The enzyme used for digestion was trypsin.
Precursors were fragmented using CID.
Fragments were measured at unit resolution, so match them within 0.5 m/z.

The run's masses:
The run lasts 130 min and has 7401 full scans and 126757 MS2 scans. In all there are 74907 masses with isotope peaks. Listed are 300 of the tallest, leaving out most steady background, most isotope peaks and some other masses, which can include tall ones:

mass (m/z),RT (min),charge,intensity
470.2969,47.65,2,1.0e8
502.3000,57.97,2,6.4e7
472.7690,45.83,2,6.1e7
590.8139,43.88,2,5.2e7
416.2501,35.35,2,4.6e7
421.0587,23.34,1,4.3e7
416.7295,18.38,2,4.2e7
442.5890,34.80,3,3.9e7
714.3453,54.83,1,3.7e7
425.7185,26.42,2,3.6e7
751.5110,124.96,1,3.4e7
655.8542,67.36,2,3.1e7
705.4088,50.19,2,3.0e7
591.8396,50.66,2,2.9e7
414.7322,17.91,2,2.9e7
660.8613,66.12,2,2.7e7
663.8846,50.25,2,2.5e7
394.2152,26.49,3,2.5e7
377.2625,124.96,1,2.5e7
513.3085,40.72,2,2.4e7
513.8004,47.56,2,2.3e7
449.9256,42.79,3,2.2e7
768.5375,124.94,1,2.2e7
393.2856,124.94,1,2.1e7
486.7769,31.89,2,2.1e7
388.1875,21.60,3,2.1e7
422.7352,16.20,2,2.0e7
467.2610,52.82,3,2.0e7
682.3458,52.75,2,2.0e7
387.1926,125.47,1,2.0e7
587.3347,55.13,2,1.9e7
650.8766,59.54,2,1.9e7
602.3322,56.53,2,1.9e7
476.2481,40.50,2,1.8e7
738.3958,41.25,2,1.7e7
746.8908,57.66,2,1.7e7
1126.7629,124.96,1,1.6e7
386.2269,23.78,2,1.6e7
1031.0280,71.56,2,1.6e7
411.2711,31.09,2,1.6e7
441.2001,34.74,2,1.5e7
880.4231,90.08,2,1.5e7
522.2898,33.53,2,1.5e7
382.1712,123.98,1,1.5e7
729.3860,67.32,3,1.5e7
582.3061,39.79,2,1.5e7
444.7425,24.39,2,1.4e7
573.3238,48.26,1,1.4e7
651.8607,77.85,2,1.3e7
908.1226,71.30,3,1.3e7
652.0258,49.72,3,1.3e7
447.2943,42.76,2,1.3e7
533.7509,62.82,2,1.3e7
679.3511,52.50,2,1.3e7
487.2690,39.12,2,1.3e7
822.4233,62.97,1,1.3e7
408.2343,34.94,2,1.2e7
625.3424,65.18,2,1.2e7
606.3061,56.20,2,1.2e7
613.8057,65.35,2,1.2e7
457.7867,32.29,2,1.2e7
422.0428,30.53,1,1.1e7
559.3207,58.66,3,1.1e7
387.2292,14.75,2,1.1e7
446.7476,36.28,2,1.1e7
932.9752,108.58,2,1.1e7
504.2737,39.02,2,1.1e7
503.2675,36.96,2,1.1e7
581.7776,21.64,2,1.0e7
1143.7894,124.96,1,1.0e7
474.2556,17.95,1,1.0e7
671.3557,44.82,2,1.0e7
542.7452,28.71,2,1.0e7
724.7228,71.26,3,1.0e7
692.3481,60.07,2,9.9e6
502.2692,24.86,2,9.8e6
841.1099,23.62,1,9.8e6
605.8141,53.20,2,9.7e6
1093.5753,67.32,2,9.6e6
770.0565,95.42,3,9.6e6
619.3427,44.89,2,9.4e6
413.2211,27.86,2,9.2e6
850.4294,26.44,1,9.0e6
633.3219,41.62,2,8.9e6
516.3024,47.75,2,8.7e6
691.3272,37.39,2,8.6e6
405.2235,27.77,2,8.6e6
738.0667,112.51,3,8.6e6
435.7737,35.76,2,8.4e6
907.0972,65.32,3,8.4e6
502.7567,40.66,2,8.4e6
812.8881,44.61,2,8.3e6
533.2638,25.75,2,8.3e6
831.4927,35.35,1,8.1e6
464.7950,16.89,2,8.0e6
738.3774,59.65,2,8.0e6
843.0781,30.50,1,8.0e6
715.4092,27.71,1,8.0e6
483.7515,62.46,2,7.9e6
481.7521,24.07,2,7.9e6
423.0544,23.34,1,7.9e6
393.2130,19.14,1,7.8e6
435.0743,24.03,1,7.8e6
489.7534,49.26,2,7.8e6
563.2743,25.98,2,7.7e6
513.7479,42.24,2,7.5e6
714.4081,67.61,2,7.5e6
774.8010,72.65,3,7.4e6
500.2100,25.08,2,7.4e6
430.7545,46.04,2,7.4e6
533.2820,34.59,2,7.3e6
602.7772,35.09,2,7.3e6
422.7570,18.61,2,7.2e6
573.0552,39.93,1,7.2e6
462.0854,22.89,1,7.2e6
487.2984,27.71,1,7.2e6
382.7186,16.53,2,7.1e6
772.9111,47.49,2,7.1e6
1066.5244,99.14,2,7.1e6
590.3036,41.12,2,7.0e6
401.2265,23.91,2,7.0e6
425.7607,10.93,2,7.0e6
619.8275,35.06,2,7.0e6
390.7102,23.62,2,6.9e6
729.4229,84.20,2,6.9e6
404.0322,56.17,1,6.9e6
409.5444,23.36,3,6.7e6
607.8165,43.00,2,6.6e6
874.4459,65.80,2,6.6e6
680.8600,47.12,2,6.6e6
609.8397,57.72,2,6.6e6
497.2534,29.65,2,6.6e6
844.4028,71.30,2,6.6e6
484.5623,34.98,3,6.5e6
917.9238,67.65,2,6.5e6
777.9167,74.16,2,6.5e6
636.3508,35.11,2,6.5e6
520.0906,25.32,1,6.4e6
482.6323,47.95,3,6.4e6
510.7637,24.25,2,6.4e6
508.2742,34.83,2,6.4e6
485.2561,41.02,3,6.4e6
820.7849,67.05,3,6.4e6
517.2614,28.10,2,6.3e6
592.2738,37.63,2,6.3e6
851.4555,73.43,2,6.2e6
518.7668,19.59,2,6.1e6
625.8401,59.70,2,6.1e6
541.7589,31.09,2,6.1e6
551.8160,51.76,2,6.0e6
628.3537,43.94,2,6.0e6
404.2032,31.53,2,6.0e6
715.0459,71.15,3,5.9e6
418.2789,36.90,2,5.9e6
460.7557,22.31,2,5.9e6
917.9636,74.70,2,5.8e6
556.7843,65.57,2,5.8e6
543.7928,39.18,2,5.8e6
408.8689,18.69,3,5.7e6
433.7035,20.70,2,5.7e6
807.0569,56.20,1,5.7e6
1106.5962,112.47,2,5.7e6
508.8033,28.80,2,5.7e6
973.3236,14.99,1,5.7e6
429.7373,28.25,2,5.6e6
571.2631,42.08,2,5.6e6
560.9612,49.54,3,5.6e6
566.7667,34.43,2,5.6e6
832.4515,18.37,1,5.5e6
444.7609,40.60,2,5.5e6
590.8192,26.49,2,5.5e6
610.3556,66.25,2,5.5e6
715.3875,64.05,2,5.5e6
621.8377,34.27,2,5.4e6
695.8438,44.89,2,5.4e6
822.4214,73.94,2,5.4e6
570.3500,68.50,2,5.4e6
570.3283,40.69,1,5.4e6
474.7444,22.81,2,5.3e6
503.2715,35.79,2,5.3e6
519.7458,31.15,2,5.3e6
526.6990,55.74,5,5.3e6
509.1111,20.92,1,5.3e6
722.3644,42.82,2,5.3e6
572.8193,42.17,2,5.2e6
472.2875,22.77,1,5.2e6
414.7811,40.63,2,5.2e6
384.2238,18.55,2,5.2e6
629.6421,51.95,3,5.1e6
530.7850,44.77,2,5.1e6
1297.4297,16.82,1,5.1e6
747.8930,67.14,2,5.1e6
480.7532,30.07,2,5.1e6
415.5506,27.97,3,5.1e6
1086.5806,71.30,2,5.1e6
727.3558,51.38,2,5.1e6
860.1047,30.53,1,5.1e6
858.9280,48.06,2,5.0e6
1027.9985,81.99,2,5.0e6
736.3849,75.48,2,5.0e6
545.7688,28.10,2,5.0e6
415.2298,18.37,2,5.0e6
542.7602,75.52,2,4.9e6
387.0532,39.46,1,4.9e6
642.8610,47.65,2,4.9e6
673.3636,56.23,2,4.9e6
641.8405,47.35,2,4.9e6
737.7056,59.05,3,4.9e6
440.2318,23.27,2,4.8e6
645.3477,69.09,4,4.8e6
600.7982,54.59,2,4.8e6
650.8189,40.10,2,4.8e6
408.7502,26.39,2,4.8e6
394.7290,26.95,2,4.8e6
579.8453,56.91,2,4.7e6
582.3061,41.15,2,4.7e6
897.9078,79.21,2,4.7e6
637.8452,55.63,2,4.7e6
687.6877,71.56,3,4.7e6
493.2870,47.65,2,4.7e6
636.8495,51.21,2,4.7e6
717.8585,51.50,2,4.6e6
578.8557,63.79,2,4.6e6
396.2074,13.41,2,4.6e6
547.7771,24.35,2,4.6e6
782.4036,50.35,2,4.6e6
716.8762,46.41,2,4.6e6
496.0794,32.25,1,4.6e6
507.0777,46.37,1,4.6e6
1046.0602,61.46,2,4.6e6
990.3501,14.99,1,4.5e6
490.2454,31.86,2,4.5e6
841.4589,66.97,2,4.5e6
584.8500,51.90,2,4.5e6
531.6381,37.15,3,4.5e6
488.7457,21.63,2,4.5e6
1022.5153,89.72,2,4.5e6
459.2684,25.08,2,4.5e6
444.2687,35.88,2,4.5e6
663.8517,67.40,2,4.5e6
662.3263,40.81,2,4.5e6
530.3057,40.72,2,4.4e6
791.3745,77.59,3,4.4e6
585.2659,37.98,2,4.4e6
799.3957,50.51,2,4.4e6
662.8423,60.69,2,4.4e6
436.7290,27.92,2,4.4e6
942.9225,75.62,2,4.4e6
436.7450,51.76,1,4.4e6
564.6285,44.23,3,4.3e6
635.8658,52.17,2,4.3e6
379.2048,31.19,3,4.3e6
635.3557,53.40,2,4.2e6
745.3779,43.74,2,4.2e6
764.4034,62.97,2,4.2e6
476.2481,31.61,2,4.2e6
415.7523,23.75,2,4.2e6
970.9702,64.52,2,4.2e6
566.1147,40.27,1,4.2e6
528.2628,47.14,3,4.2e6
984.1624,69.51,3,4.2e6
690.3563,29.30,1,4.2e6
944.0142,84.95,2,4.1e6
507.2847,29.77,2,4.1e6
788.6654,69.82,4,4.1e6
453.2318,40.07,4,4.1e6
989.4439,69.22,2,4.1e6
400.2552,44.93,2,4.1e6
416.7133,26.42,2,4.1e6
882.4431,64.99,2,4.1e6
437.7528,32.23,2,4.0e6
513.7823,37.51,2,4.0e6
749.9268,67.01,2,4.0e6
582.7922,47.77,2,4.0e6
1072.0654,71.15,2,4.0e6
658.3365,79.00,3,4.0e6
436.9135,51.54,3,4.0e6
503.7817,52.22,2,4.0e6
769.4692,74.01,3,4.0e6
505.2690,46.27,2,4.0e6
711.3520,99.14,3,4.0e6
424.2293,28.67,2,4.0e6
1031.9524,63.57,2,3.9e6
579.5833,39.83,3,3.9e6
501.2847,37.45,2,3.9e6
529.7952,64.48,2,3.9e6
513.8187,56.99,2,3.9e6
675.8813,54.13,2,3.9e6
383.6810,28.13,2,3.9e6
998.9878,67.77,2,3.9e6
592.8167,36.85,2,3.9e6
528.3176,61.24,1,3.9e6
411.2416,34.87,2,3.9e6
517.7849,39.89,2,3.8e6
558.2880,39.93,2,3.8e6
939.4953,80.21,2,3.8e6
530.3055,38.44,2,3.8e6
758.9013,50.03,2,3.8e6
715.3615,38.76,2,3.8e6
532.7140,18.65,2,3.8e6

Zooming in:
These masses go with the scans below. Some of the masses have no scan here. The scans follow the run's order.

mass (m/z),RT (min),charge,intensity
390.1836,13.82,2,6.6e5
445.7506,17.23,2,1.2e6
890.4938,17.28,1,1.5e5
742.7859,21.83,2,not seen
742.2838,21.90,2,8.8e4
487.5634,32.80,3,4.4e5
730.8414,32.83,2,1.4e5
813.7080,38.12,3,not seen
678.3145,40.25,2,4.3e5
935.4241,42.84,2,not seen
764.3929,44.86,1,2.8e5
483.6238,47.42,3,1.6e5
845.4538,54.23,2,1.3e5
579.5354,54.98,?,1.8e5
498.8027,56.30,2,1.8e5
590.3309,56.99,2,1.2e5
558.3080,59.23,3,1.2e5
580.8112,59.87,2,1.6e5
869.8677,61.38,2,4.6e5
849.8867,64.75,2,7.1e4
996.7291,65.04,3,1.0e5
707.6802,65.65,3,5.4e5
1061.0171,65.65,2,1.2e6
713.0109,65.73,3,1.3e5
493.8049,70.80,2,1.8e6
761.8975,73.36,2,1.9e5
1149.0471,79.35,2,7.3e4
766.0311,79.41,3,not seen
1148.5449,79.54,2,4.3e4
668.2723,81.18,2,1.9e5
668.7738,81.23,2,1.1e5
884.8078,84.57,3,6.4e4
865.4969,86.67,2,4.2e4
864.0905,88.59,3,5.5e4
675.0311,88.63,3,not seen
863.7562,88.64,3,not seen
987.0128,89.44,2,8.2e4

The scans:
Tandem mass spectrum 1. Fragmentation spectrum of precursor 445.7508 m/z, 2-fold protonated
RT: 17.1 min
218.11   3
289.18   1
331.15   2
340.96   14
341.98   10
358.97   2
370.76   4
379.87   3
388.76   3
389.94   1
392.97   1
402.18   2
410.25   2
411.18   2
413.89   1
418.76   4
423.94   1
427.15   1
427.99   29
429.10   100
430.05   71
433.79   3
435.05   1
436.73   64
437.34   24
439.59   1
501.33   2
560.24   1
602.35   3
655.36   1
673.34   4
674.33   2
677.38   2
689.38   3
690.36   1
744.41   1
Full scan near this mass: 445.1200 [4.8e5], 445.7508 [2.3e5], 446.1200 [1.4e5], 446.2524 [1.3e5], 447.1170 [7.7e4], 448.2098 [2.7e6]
Peptide: GGSSTVAIAK
Confidence: confident
Lower-ranked matches: -
Identified fragments: 218.11 is y2, 402.18 is y4, 501.33 is y5, 602.35 is y6, 689.38 is y7, 388.76 is y8++, 560.24 is b7, 673.34 is b8, 379.87 is y8-H2O++, 436.73 is prec-H2O++, 674.33 is b8 13C, 690.36 is y7 13C

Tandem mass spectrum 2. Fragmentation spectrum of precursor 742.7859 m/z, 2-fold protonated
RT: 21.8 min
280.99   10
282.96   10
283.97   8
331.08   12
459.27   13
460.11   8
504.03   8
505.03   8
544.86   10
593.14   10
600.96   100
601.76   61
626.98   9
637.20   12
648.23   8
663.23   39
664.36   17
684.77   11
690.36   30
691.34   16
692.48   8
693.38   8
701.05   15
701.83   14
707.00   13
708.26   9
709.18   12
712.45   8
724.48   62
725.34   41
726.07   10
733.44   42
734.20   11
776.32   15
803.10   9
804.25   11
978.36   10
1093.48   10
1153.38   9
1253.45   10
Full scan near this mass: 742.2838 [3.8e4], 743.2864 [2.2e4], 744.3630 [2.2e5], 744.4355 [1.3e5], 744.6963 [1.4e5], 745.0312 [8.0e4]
Peptide: C[+57.0215]AC[+57.0215]NSDIGC[+57.0215]DPSK isolated at M+1
Confidence: confident
Lower-ranked matches: -
Identified fragments: 331.08 is y3, 663.23 is y6, 776.32 is y7, 978.36 is y9, 626.98 is y11++, 593.14 is b5, 708.26 is b6, 1153.38 is b10, 803.10 is b7-H2O, 804.25 is b7-NH3, 733.44 is prec-H2O++, 664.36 is y6 13C

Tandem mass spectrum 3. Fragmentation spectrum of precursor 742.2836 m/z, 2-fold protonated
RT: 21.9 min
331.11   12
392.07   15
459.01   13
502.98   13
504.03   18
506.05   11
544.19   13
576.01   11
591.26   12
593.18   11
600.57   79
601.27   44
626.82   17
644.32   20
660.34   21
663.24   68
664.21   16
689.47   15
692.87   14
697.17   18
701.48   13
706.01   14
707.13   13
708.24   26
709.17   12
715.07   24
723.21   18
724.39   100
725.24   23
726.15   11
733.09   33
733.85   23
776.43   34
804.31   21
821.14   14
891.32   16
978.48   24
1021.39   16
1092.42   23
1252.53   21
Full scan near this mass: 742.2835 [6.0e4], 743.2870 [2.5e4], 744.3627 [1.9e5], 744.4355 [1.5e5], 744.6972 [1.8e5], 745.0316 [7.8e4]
Peptide: C[+57.0215]AC[+57.0215]NSDIGC[+57.0215]DPSK
Confidence: confident
Lower-ranked matches: -
Identified fragments: 331.11 is y3, 663.24 is y6, 776.43 is y7, 891.32 is y8, 978.48 is y9, 1092.42 is y10, 1252.53 is y11, 626.82 is y11++, 392.07 is b3, 506.05 is b4, 593.18 is b5, 708.24 is b6, 804.31 is b7-NH3, 1021.39 is b9-NH3, 733.09 is prec-H2O++, 664.21 is y6 13C, 709.17 is b6 13C

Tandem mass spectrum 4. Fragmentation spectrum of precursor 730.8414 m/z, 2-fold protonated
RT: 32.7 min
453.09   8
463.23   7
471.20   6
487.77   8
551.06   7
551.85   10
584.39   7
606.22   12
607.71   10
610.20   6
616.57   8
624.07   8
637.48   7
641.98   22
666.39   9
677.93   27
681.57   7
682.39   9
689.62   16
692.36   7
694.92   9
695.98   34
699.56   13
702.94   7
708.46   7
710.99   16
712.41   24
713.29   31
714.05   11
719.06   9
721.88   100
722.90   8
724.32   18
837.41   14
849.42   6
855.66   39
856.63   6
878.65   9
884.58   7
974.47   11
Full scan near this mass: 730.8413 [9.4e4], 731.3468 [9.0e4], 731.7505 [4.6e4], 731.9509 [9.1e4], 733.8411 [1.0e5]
Peptide: EVEEHINFGSSGR
Confidence: confident
Lower-ranked matches: -
Identified fragments: 463.23 is y5, 610.20 is y6, 724.32 is y7, 837.41 is y8, 974.47 is y9, 487.77 is y9++, 666.39 is y12++, 624.07 is b5, 606.22 is b5-H2O, 721.88 is prec-H2O++

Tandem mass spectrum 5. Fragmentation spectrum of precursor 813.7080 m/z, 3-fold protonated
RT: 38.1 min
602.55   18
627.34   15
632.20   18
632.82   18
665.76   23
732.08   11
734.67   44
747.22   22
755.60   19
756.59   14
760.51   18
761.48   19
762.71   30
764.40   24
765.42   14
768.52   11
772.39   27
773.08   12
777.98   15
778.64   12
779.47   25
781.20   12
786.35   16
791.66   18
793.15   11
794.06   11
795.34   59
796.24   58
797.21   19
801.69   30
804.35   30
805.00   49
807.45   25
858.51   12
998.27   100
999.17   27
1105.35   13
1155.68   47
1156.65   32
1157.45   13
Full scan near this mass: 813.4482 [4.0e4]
Peptide: QTDVPEEDRYGNSTVVENTER isolated at M+1
Confidence: unlikely
Lower-ranked matches: -
Identified fragments: 747.22 is y6, 762.71 is y13++, 998.27 is y17++, 1105.35 is y19++, 1155.68 is y20++, 807.45 is prec-H2O+++

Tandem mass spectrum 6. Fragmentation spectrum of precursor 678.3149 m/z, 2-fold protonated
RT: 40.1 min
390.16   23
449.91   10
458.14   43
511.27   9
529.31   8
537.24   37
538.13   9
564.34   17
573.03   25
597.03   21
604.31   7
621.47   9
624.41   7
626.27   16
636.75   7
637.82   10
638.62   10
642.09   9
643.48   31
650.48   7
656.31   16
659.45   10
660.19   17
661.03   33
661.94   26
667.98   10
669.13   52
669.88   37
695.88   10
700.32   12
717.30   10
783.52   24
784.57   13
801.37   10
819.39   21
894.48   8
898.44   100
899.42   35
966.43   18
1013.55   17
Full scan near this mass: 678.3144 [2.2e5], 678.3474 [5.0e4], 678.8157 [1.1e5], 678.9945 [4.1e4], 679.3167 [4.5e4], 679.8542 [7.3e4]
Peptide: LDNDPTYFSQR
Confidence: confident
Lower-ranked matches: -
Identified fragments: 390.16 is y3, 537.24 is y4, 700.32 is y5, 898.44 is y7, 449.91 is y7++, 1013.55 is y8, 564.34 is y9++, 458.14 is b4, 656.31 is b6, 819.39 is b7, 966.43 is b8, 801.37 is y6 or b7-H2O, 669.13 is prec-H2O++, 538.13 is y4 13C, 899.42 is y7 13C

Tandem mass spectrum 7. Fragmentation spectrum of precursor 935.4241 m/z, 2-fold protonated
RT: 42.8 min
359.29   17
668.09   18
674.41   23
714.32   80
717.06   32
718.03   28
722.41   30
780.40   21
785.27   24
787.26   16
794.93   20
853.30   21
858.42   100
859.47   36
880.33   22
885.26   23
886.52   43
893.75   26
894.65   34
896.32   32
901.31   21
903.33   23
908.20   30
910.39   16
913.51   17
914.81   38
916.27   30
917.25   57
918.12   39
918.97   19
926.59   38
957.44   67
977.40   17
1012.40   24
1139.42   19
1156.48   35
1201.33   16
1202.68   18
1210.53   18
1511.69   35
Peptide: FYTNC[+57.0215]QVVGSPEEPSR
Confidence: probable
Lower-ranked matches: -
Identified fragments: 359.29 is y3, 714.32 is y6, 858.42 is y8, 957.44 is y9, 780.40 is y14++, 913.51 is b7, 1012.40 is b8, 1156.48 is b10, 1511.69 is b13, 668.09 is b5-H2O, 896.32 is b7-NH3, 1139.42 is b10-NH3, 926.59 is prec-H2O++, 859.47 is y8 13C

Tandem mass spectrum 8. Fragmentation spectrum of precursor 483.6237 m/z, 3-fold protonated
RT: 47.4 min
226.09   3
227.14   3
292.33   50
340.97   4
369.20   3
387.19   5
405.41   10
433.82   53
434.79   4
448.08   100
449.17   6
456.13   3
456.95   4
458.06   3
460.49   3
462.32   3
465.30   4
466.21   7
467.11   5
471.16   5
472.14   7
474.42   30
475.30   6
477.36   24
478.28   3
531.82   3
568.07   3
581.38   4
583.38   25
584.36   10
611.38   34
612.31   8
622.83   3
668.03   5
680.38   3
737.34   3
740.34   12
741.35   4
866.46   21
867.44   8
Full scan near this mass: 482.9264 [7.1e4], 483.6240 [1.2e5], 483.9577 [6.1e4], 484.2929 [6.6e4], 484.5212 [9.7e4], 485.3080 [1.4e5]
Peptide: ALRPELGEPVVLR
Confidence: confident
Lower-ranked matches: -
Identified fragments: 387.19 is y3, 583.38 is y5, 292.33 is y5++, 680.38 is b6, 737.34 is b7, 866.46 is b8, 433.82 is b8++, 531.82 is b10++, 581.38 is b11++, 584.36 is y5 13C, 867.44 is b8 13C

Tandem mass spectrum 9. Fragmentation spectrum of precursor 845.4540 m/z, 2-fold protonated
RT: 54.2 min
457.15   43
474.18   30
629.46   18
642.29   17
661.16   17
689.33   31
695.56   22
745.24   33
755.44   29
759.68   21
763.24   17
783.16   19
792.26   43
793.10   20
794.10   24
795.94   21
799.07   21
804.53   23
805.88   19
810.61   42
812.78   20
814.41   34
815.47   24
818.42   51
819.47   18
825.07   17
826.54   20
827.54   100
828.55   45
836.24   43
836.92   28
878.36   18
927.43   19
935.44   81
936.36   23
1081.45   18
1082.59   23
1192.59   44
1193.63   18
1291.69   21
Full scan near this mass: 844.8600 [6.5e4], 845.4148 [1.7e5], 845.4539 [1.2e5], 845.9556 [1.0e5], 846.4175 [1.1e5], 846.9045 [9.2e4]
Peptide: IDGLVSGIGTGGTITGSGK
Confidence: probable
Lower-ranked matches: -
Identified fragments: 878.36 is y10, 935.44 is y11, 1192.59 is y14, 1291.69 is y15, 642.29 is b7, 755.44 is b8, 836.24 is prec-H2O++, 936.36 is y11 13C, 1193.63 is y14 13C

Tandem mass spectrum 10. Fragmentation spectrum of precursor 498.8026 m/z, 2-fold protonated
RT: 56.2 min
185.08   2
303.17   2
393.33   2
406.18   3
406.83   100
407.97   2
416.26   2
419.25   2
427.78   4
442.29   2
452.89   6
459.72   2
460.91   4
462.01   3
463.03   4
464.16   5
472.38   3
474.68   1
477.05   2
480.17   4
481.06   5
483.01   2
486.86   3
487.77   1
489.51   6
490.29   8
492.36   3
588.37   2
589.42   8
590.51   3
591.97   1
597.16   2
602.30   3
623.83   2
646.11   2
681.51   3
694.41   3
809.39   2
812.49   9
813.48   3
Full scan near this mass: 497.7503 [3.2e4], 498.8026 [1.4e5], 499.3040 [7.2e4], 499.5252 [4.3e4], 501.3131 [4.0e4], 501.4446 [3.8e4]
Peptide: LAPLWIGAR
Confidence: confident
Lower-ranked matches: -
Identified fragments: 303.17 is y3, 416.26 is y4, 602.30 is y5, 812.49 is y7, 406.83 is y7++, 694.41 is b6, 813.48 is y7 13C

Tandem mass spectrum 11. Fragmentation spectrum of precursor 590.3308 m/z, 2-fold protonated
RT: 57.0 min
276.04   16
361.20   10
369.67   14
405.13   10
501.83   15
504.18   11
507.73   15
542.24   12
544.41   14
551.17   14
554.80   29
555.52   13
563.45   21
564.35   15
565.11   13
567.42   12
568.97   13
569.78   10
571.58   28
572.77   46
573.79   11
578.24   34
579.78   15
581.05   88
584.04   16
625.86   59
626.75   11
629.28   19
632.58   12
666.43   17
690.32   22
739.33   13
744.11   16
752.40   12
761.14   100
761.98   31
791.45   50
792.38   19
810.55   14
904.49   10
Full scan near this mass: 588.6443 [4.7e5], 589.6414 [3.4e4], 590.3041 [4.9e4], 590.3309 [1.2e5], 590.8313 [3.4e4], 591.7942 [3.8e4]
Peptide: FGAITSVVVMR
Confidence: confident
Lower-ranked matches: -
Identified fragments: 405.13 is y3, 504.18 is y4, 690.32 is y6, 791.45 is y7, 904.49 is y8, 276.04 is b3, 361.20 is a4, 581.05 is prec-H2O++, 792.38 is y7 13C

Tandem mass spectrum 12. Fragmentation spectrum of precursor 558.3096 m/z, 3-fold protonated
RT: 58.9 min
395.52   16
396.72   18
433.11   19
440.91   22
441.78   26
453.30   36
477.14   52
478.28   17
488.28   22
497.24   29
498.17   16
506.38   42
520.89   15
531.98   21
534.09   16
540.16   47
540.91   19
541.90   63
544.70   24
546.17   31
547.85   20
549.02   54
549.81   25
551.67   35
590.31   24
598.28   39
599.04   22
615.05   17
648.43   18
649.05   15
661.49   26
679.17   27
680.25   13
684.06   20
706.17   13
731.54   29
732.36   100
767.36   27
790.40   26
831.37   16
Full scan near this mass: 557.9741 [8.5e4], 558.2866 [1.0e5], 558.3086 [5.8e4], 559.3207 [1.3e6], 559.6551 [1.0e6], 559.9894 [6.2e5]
Peptide: SSLRPEIVEALVC[+57.0215]AK isolated at M+1
Confidence: likely
Lower-ranked matches: -
Identified fragments: 477.14 is y4, 590.31 is y5, 661.49 is y6, 790.40 is y7, 615.05 is y11++, 441.78 is b8++, 506.38 is b9++, 541.90 is b10++, 598.28 is b11++, 478.28 is y4 13C

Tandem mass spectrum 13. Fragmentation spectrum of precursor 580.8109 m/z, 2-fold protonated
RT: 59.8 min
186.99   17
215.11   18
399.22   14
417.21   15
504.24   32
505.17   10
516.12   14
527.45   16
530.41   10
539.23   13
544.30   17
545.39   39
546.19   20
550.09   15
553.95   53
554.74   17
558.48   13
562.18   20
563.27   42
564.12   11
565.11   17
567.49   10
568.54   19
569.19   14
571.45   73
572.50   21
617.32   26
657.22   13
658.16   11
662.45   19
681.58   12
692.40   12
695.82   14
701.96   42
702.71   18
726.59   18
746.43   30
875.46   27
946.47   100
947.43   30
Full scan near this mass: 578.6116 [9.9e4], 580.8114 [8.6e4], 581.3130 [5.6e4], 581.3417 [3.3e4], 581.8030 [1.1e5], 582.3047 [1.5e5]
Peptide: TLAEELSELR
Confidence: confident
Lower-ranked matches: -
Identified fragments: 417.21 is y3, 504.24 is y4, 617.32 is y5, 746.43 is y6, 875.46 is y7, 946.47 is y8, 530.41 is y9++, 215.11 is b2, 544.30 is b5, 657.22 is b6, 399.22 is y3-H2O, 571.45 is prec-H2O++, 505.17 is y4 13C, 947.43 is y8 13C

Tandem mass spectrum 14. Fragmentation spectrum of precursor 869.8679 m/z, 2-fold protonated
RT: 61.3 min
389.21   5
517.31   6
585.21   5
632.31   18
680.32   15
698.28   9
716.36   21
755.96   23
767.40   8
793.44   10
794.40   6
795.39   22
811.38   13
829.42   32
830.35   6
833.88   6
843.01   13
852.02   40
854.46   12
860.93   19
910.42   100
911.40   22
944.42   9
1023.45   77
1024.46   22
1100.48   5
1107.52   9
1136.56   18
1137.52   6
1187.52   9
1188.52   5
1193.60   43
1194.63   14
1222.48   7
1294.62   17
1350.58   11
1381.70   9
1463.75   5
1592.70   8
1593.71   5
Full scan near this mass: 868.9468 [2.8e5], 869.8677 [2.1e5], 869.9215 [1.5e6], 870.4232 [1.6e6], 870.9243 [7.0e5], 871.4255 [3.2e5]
Peptide: IDC[+57.0215]YSDMSSSIFGEK
Confidence: probable
Lower-ranked matches: -
Identified fragments: 680.32 is y6, 767.40 is y7, 854.46 is y8, 1100.48 is y10, 1187.52 is y11, 1350.58 is y12, 755.96 is y13++, 389.21 is b3, 1463.75 is b13, 1592.70 is b14, 585.21 is y11-H2O++, 944.42 is a8, 860.93 is prec-H2O++, 1188.52 is y11 13C, 1593.71 is b14 13C

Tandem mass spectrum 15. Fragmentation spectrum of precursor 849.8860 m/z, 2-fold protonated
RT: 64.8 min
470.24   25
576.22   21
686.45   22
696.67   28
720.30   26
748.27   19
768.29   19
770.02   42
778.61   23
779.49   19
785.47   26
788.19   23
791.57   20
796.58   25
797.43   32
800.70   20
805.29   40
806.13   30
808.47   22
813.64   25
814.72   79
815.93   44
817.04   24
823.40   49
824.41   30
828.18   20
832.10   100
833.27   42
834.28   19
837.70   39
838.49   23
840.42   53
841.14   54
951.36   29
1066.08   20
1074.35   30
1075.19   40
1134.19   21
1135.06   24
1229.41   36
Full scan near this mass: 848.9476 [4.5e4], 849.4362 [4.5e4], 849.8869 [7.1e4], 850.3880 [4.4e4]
Peptide: NMC[+57.0215]AVATC[+57.0215]ASYPIVAA
Confidence: probable
Lower-ranked matches: -
Identified fragments: 470.24 is y5, 720.30 is y7, 791.57 is y8, 951.36 is y9, 576.22 is b5, 748.27 is b7, 1229.41 is b11, 841.14 is prec-H2O++

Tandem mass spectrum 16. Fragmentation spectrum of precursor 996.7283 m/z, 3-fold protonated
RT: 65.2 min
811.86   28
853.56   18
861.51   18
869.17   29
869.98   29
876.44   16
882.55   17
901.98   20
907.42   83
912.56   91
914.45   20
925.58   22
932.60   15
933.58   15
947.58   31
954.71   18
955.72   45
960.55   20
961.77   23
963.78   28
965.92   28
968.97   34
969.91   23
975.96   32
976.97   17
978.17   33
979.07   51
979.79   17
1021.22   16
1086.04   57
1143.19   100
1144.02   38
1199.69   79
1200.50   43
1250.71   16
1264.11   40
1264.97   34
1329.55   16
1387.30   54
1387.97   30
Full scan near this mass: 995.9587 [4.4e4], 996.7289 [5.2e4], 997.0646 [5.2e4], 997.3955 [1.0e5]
Peptide: LTDMELDEC[+57.0215]EETTMHDVNMEEEMR isolated at M+1
Confidence: probable
Lower-ranked matches: -
Identified fragments: 811.86 is y13++, 876.44 is y14++, 1021.22 is y16++, 1143.19 is y18++, 1199.69 is y19++, 1264.11 is y20++, 1329.55 is y21++, 1387.30 is y22++, 947.58 is b8, 975.96 is b16++

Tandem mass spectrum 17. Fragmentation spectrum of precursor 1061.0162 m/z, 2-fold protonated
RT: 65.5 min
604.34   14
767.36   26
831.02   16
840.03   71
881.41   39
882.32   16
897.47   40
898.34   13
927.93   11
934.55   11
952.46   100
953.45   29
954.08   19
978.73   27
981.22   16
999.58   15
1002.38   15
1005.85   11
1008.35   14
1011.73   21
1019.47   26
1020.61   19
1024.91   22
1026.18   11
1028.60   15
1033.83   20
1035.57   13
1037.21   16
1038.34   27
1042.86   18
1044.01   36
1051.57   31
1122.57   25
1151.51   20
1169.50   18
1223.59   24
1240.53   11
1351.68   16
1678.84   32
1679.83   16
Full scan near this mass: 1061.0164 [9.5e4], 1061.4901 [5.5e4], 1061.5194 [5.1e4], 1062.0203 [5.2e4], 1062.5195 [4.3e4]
Peptide: ITIDPDDQTAVANYAQVMR
Confidence: confident
Lower-ranked matches: -
Identified fragments: 604.34 is y5, 767.36 is y6, 881.41 is y7, 952.46 is y8, 1051.57 is y9, 1122.57 is y10, 1223.59 is y11, 1351.68 is y12, 1678.84 is y15, 840.03 is y15++, 897.47 is y16++, 954.08 is y17++, 999.58 is b9, 1169.50 is b11, 1240.53 is b12, 934.55 is y8-H2O, 831.02 is y15-H2O++, 1151.51 is b11-H2O, 882.32 is y7 13C, 953.45 is y8 13C, 1679.83 is y15 13C

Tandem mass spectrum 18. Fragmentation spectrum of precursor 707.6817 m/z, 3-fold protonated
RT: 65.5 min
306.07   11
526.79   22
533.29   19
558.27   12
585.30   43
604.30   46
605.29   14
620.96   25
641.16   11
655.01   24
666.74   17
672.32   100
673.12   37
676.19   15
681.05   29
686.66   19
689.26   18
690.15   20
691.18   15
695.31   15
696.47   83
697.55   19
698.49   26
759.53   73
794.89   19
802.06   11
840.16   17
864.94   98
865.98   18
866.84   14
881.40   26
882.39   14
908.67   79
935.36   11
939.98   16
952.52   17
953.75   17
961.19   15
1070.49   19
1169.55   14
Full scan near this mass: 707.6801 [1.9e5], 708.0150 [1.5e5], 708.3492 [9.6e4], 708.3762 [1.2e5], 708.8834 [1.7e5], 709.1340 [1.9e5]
The same neutral mass as scan 17, at another charge and at about the same time. Shared peaks include scan 17's b11, y5, y7, y8 and y15++.
Peptide: ITIDPDDQTAVANYAQVMR
Confidence: confident
Lower-ranked matches: -
Identified fragments: 306.07 is y2, 533.29 is y4, 604.30 is y5, 881.40 is y7, 952.52 is y8, 676.19 is y12++, 840.16 is y15++, 1070.49 is b10, 1169.55 is b11, 585.30 is b11++, 620.96 is b12++, 759.53 is b14++, 794.89 is b15++, 908.67 is b17++, 605.29 is y5 13C, 882.39 is y7 13C

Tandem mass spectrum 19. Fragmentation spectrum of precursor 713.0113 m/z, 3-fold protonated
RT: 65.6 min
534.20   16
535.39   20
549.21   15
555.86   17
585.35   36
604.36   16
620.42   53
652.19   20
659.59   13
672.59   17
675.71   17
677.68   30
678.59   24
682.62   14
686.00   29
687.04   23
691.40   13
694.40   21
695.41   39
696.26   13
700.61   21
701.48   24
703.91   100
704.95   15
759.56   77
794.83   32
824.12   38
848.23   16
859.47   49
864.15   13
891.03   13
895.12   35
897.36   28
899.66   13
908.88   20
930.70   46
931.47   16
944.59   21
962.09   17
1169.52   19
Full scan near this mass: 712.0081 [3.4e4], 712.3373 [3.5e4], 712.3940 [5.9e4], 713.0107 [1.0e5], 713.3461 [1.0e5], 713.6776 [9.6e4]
Relative to scan 18, this peptide measures about 15.99 Da heavier. Recurring here: scan 18's b11, b11++, b14++, b15++ and b17++. Shifted by that mass, divided by the ion's charge: scan 18's y4 to 549.21, y7 to 897.36, y15++ to 848.23.
Peptide: ITIDPDDQTAVANYAQVM[+15.9949]R
Confidence: probable
Lower-ranked matches: -
Identified fragments: 549.21 is y4, 897.36 is y7, 534.20 is y9++, 848.23 is y15++, 962.09 is y17++, 1169.52 is b11, 585.35 is b11++, 677.68 is b13++, 759.56 is b14++, 794.83 is b15++, 908.88 is b17++, 620.42 is y5 or y11++

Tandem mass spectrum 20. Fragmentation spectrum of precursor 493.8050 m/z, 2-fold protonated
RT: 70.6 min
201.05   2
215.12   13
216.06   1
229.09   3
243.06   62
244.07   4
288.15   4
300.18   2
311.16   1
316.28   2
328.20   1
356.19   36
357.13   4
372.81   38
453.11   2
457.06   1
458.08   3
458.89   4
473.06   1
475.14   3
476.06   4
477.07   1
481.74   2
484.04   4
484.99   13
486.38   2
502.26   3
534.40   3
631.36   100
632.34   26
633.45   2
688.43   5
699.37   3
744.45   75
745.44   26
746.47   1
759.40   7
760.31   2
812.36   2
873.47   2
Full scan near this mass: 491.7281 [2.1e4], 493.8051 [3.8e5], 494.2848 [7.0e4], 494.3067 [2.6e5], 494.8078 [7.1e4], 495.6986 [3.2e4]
Peptide: LELPFVLR
Confidence: confident
Lower-ranked matches: -
Identified fragments: 288.15 is y2, 534.40 is y4, 631.36 is y5, 316.28 is y5++, 744.45 is y6, 372.81 is y6++, 873.47 is y7, 243.06 is b2, 356.19 is b3, 453.11 is b4, 699.37 is b6, 812.36 is b7, 215.12 is a2, 328.20 is a3, 484.99 is prec-H2O++, 357.13 is b3 13C, 632.34 is y5 13C, 745.44 is y6 13C

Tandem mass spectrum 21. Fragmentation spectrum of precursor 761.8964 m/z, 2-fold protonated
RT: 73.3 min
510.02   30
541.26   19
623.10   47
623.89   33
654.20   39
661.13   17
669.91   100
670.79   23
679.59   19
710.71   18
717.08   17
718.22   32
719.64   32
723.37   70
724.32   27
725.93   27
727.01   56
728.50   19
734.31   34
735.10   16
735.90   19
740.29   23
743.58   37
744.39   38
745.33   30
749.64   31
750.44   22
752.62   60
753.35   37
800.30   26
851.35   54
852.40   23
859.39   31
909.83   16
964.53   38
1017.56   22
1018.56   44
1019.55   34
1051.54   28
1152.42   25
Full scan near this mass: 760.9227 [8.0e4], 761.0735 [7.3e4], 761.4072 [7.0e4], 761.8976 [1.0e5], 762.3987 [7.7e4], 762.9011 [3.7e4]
Peptide: AIWTSIQGDLSGFK
Confidence: confident
Lower-ranked matches: -
Identified fragments: 723.37 is y7, 851.35 is y8, 964.53 is y9, 1051.54 is y10, 669.91 is y12++, 800.30 is b7, 541.26 is b5-H2O, 752.62 is prec-H2O++, 724.32 is y7 13C, 852.40 is y8 13C

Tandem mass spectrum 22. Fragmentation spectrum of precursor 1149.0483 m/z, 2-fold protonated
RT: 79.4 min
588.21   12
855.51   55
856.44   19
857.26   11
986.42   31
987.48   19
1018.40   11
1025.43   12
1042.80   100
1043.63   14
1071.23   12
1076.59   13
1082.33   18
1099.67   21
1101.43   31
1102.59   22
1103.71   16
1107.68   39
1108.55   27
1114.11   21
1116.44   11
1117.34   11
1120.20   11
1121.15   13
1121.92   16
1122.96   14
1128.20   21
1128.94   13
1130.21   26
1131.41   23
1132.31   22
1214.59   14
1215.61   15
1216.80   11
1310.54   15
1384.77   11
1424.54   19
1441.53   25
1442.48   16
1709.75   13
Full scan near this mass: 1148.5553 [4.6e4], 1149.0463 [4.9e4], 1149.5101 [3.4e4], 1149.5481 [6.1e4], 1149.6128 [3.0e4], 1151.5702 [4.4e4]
Peptide: SSDLYQC[+57.0215]DLLDMPAVAQLEK isolated at M+1
Confidence: probable
Lower-ranked matches: -
Identified fragments: 588.21 is y5, 855.51 is y8, 986.42 is y9, 1101.43 is y10, 1214.59 is y11, 1082.33 is b9, 1310.54 is b11, 1441.53 is b12, 1424.54 is b12-NH3, 856.44 is y8 13C, 987.48 is y9 13C, 1102.59 is y10 13C, 1442.48 is b12 13C

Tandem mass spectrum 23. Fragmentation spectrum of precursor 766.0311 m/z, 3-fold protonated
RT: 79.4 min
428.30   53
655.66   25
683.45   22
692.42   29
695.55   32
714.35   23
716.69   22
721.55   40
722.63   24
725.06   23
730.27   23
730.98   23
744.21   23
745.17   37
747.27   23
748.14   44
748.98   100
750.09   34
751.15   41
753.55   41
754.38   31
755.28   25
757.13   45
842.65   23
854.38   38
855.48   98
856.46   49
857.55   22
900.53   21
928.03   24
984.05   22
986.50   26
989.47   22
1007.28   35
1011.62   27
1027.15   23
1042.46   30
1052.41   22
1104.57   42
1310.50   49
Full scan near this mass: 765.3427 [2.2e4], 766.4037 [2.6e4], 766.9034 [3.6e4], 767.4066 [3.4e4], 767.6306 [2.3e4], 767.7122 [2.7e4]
Peptide: SSDLYQC[+57.0215]DLLDMPAVAQLEK
Confidence: possible
Lower-ranked matches: -
Identified fragments: 855.48 is y8, 986.50 is y9, 854.38 is b7, 1310.50 is b11, 721.55 is b12++, 655.66 is b11++ or y12-H2O++, 856.46 is y8 13C

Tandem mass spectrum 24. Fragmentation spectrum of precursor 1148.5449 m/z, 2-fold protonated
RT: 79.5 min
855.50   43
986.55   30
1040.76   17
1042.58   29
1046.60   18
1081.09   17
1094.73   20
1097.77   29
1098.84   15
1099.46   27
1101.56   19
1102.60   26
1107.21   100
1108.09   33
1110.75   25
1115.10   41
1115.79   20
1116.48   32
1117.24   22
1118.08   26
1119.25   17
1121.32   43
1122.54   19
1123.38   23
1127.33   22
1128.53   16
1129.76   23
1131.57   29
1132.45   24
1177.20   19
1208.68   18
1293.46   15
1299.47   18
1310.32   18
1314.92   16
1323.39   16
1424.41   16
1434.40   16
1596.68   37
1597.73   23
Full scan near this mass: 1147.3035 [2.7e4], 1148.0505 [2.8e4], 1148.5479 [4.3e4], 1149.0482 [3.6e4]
Peptide: SSDLYQC[+57.0215]DLLDMPAVAQLEK
Confidence: possible
Lower-ranked matches: -
Identified fragments: 855.50 is y8, 986.55 is y9, 1101.56 is y10, 1293.46 is b11-NH3

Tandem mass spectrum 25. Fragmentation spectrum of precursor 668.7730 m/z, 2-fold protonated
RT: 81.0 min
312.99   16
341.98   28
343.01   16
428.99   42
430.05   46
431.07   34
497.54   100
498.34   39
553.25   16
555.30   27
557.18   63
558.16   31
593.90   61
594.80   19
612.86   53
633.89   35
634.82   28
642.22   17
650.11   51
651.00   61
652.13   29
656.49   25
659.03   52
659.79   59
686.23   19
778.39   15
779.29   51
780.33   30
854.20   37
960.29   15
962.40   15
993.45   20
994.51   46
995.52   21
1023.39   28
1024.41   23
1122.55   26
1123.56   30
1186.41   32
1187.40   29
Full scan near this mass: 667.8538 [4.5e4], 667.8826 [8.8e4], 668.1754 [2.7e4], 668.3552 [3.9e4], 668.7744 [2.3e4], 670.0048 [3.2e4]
Peptide: FDINC[+57.0215]EPFYM isolated at M+1
Confidence: confident
Lower-ranked matches: -
Identified fragments: 312.99 is y2, 557.18 is y4, 686.23 is y5, 960.29 is y7, 650.11 is b5, 779.29 is b6, 1023.39 is b8, 1186.41 is b9, 659.03 is prec-H2O++, 558.16 is y4 13C, 780.33 is b6 13C, 1024.41 is b8 13C, 1187.40 is b9 13C

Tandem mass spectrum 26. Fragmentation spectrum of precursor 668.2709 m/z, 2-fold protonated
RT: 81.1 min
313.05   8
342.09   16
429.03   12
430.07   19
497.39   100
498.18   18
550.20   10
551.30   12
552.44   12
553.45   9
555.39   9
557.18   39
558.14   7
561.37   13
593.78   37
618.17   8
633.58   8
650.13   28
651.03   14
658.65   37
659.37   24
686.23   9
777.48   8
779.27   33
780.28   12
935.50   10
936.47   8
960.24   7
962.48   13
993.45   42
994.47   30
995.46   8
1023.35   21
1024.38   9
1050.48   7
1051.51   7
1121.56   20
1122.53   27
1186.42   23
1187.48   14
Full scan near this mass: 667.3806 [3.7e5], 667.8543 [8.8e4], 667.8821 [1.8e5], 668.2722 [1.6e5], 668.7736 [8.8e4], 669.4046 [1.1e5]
Peptide: FDINC[+57.0215]EPFYM
Confidence: confident
Lower-ranked matches: -
Identified fragments: 313.05 is y2, 557.18 is y4, 686.23 is y5, 960.24 is y7, 650.13 is b5, 779.27 is b6, 1023.35 is b8, 1186.42 is b9, 659.37 is prec-H2O++, 558.14 is y4 13C, 651.03 is b5 13C, 780.28 is b6 13C, 1024.38 is b8 13C, 1187.48 is b9 13C

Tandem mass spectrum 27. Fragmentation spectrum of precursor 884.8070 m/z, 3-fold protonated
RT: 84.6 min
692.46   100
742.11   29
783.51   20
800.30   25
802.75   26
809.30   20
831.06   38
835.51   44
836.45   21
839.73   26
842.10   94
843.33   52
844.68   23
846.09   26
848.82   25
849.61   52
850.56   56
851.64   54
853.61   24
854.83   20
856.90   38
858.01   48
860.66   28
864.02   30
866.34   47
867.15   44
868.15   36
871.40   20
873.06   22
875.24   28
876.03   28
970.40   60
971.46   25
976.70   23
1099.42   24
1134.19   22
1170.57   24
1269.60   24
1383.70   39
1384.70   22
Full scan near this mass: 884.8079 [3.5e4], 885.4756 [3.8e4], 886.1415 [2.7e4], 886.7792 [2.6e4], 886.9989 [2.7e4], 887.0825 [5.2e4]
Peptide: ANSITDVVAVEAVPLDQIDQSLVQK
Confidence: probable
Lower-ranked matches: -
Identified fragments: 1383.70 is y12, 692.46 is y12++, 742.11 is y13++, 842.10 is y15++, 976.70 is y18++, 1134.19 is y21++, 800.30 is b8, 871.40 is b9, 970.40 is b10, 1099.42 is b11, 1170.57 is b12, 1269.60 is b13, 971.46 is b10 13C, 1384.70 is y12 13C

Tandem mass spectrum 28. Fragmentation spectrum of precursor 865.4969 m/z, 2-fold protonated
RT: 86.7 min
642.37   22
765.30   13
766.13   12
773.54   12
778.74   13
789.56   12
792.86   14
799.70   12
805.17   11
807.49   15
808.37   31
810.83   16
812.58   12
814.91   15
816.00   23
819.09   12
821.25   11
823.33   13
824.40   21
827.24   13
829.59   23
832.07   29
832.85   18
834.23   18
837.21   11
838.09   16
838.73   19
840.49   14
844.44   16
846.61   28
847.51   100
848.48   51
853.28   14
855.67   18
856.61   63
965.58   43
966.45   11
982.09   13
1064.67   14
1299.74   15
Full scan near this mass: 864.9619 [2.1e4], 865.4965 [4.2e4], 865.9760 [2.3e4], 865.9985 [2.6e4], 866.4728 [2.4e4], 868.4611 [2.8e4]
Peptide: QFGVSFVPLLPGLVEK
Confidence: unlikely
Lower-ranked matches: -
Identified fragments: 642.37 is y6, 965.58 is y9, 1064.67 is y10, 765.30 is b7, 844.44 is b8-H2O, 856.61 is prec-H2O++, 966.45 is y9 13C

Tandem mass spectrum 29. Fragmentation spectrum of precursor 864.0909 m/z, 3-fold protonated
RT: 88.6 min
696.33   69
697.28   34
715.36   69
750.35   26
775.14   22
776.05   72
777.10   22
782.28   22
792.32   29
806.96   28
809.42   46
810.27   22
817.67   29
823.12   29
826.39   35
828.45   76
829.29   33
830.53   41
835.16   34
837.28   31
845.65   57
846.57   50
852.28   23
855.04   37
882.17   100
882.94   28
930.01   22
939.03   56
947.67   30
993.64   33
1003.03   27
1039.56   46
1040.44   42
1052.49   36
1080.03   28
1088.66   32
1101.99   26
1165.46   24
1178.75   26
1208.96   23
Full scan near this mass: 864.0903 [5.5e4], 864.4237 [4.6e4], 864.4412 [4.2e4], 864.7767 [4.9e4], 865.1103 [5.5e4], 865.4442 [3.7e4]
Peptide: GDAGIVEC[+57.0215]SYIASQVTELPFFASK isolated at M+1
Confidence: probable
Lower-ranked matches: -
Identified fragments: 696.33 is y6, 809.42 is y7, 1039.56 is y9, 1088.66 is y19++, 1208.96 is y22++, 1052.49 is b10, 1165.46 is b11, 776.05 is b15++, 826.39 is b16++, 947.67 is b18++, 1178.75 is b22++, 817.67 is b16-H2O++, 697.28 is y6 13C, 810.27 is y7 13C

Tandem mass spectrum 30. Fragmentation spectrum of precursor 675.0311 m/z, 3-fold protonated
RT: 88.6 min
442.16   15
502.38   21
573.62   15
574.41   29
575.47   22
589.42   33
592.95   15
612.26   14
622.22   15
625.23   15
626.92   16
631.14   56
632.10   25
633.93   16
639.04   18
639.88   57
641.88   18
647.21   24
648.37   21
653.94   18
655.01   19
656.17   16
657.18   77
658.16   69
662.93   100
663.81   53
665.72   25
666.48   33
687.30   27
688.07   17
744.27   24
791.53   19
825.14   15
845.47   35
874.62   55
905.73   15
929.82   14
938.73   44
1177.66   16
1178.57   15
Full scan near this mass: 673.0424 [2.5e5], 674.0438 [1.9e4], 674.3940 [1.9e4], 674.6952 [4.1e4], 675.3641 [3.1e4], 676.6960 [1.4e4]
Peptide: LGSWNVIM[+15.9949]FLTLEQVQK isolated at M+1
Confidence: probable
Lower-ranked matches: -
Identified fragments: 502.38 is y4, 631.14 is y5, 744.27 is y6, 845.47 is y7, 626.92 is y10++, 657.18 is b6, 1177.66 is b10, 589.42 is b10++, 639.88 is b11++, 825.14 is b14++, 874.62 is b15++, 938.73 is b16++, 687.30 is b12-H2O++, 632.10 is y5 13C, 1178.57 is b10 13C

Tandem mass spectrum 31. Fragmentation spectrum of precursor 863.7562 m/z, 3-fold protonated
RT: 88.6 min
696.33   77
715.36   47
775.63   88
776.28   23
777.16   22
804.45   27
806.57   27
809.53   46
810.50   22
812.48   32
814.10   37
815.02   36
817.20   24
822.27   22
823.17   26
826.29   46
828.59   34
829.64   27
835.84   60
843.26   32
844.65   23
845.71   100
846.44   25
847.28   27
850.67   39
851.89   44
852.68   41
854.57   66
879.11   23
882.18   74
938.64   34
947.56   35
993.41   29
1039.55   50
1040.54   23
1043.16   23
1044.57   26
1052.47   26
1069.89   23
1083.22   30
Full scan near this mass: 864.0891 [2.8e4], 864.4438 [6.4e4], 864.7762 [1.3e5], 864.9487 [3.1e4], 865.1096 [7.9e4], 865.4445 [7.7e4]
Peptide: GDAGIVEC[+57.0215]SYIASQVTELPFFASK
Confidence: probable
Lower-ranked matches: -
Identified fragments: 696.33 is y6, 809.53 is y7, 938.64 is y8, 1039.55 is y9, 1052.47 is b10, 776.28 is b15++, 826.29 is b16++, 947.56 is b18++, 1069.89 is b20++, 810.50 is y7 13C, 1040.54 is y9 13C

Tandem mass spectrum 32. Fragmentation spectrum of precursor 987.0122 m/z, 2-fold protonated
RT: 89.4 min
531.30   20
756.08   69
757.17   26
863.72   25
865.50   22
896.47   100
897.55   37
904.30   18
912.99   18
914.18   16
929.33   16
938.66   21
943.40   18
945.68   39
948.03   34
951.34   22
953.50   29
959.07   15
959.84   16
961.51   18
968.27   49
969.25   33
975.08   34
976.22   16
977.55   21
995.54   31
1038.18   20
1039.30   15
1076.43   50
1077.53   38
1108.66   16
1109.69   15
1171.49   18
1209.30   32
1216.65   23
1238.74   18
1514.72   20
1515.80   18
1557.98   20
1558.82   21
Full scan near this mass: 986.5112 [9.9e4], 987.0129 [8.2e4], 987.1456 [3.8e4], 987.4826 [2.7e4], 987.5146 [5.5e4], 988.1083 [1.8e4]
Peptide: DSGAFAWEIVPIEVPVSR isolated at M+1
Confidence: unlikely
Lower-ranked matches: SVGGNPNMSLEELLASVVR isolated at M+1 [unlikely]
The evidence is split between these peptides.
Identified fragments for the leading candidate: 896.47 is y8, 995.54 is y9, 1108.66 is y10, 1076.43 is b10, 1514.72 is b14, 531.30 is b6-H2O, 897.55 is y8 13C, 1077.53 is b10 13C, 1515.80 is b14 13C

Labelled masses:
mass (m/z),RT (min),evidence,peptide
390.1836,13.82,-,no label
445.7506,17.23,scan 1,GGSSTVAIAK
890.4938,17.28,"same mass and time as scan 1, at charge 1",GGSSTVAIAK
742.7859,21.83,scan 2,C[+57.0215]AC[+57.0215]NSDIGC[+57.0215]DPSK isolated at M+1
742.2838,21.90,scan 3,C[+57.0215]AC[+57.0215]NSDIGC[+57.0215]DPSK
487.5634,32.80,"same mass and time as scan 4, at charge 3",EVEEHINFGSSGR
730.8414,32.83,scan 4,EVEEHINFGSSGR
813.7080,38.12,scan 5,QTDVPEEDRYGNSTVVENTER isolated at M+1 (only a guess)
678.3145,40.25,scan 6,LDNDPTYFSQR
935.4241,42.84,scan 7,FYTNC[+57.0215]QVVGSPEEPSR
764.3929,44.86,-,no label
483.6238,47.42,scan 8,ALRPELGEPVVLR
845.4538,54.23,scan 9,IDGLVSGIGTGGTITGSGK
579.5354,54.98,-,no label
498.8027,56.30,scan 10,LAPLWIGAR
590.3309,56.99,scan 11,FGAITSVVVMR
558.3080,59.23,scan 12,SSLRPEIVEALVC[+57.0215]AK isolated at M+1 (uncertain)
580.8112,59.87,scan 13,TLAEELSELR
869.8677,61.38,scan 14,IDC[+57.0215]YSDMSSSIFGEK
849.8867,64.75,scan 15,NMC[+57.0215]AVATC[+57.0215]ASYPIVAA
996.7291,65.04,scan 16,LTDMELDEC[+57.0215]EETTMHDVNMEEEMR isolated at M+1
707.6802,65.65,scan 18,ITIDPDDQTAVANYAQVMR
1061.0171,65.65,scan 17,ITIDPDDQTAVANYAQVMR
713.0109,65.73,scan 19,ITIDPDDQTAVANYAQVM[+15.9949]R
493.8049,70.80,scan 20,LELPFVLR
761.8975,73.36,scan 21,AIWTSIQGDLSGFK
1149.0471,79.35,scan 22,SSDLYQC[+57.0215]DLLDMPAVAQLEK isolated at M+1
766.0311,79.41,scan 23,SSDLYQC[+57.0215]DLLDMPAVAQLEK (uncertain)
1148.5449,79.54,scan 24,SSDLYQC[+57.0215]DLLDMPAVAQLEK (uncertain)
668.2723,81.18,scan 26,FDINC[+57.0215]EPFYM
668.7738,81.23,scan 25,FDINC[+57.0215]EPFYM isolated at M+1
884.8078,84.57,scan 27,ANSITDVVAVEAVPLDQIDQSLVQK
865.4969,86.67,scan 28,QFGVSFVPLLPGLVEK (only a guess)
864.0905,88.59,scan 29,GDAGIVEC[+57.0215]SYIASQVTELPFFASK isolated at M+1
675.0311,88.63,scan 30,LGSWNVIM[+15.9949]FLTLEQVQK isolated at M+1
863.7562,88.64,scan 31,GDAGIVEC[+57.0215]SYIASQVTELPFFASK
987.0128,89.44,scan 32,DSGAFAWEIVPIEVPVSR isolated at M+1 (only a guess)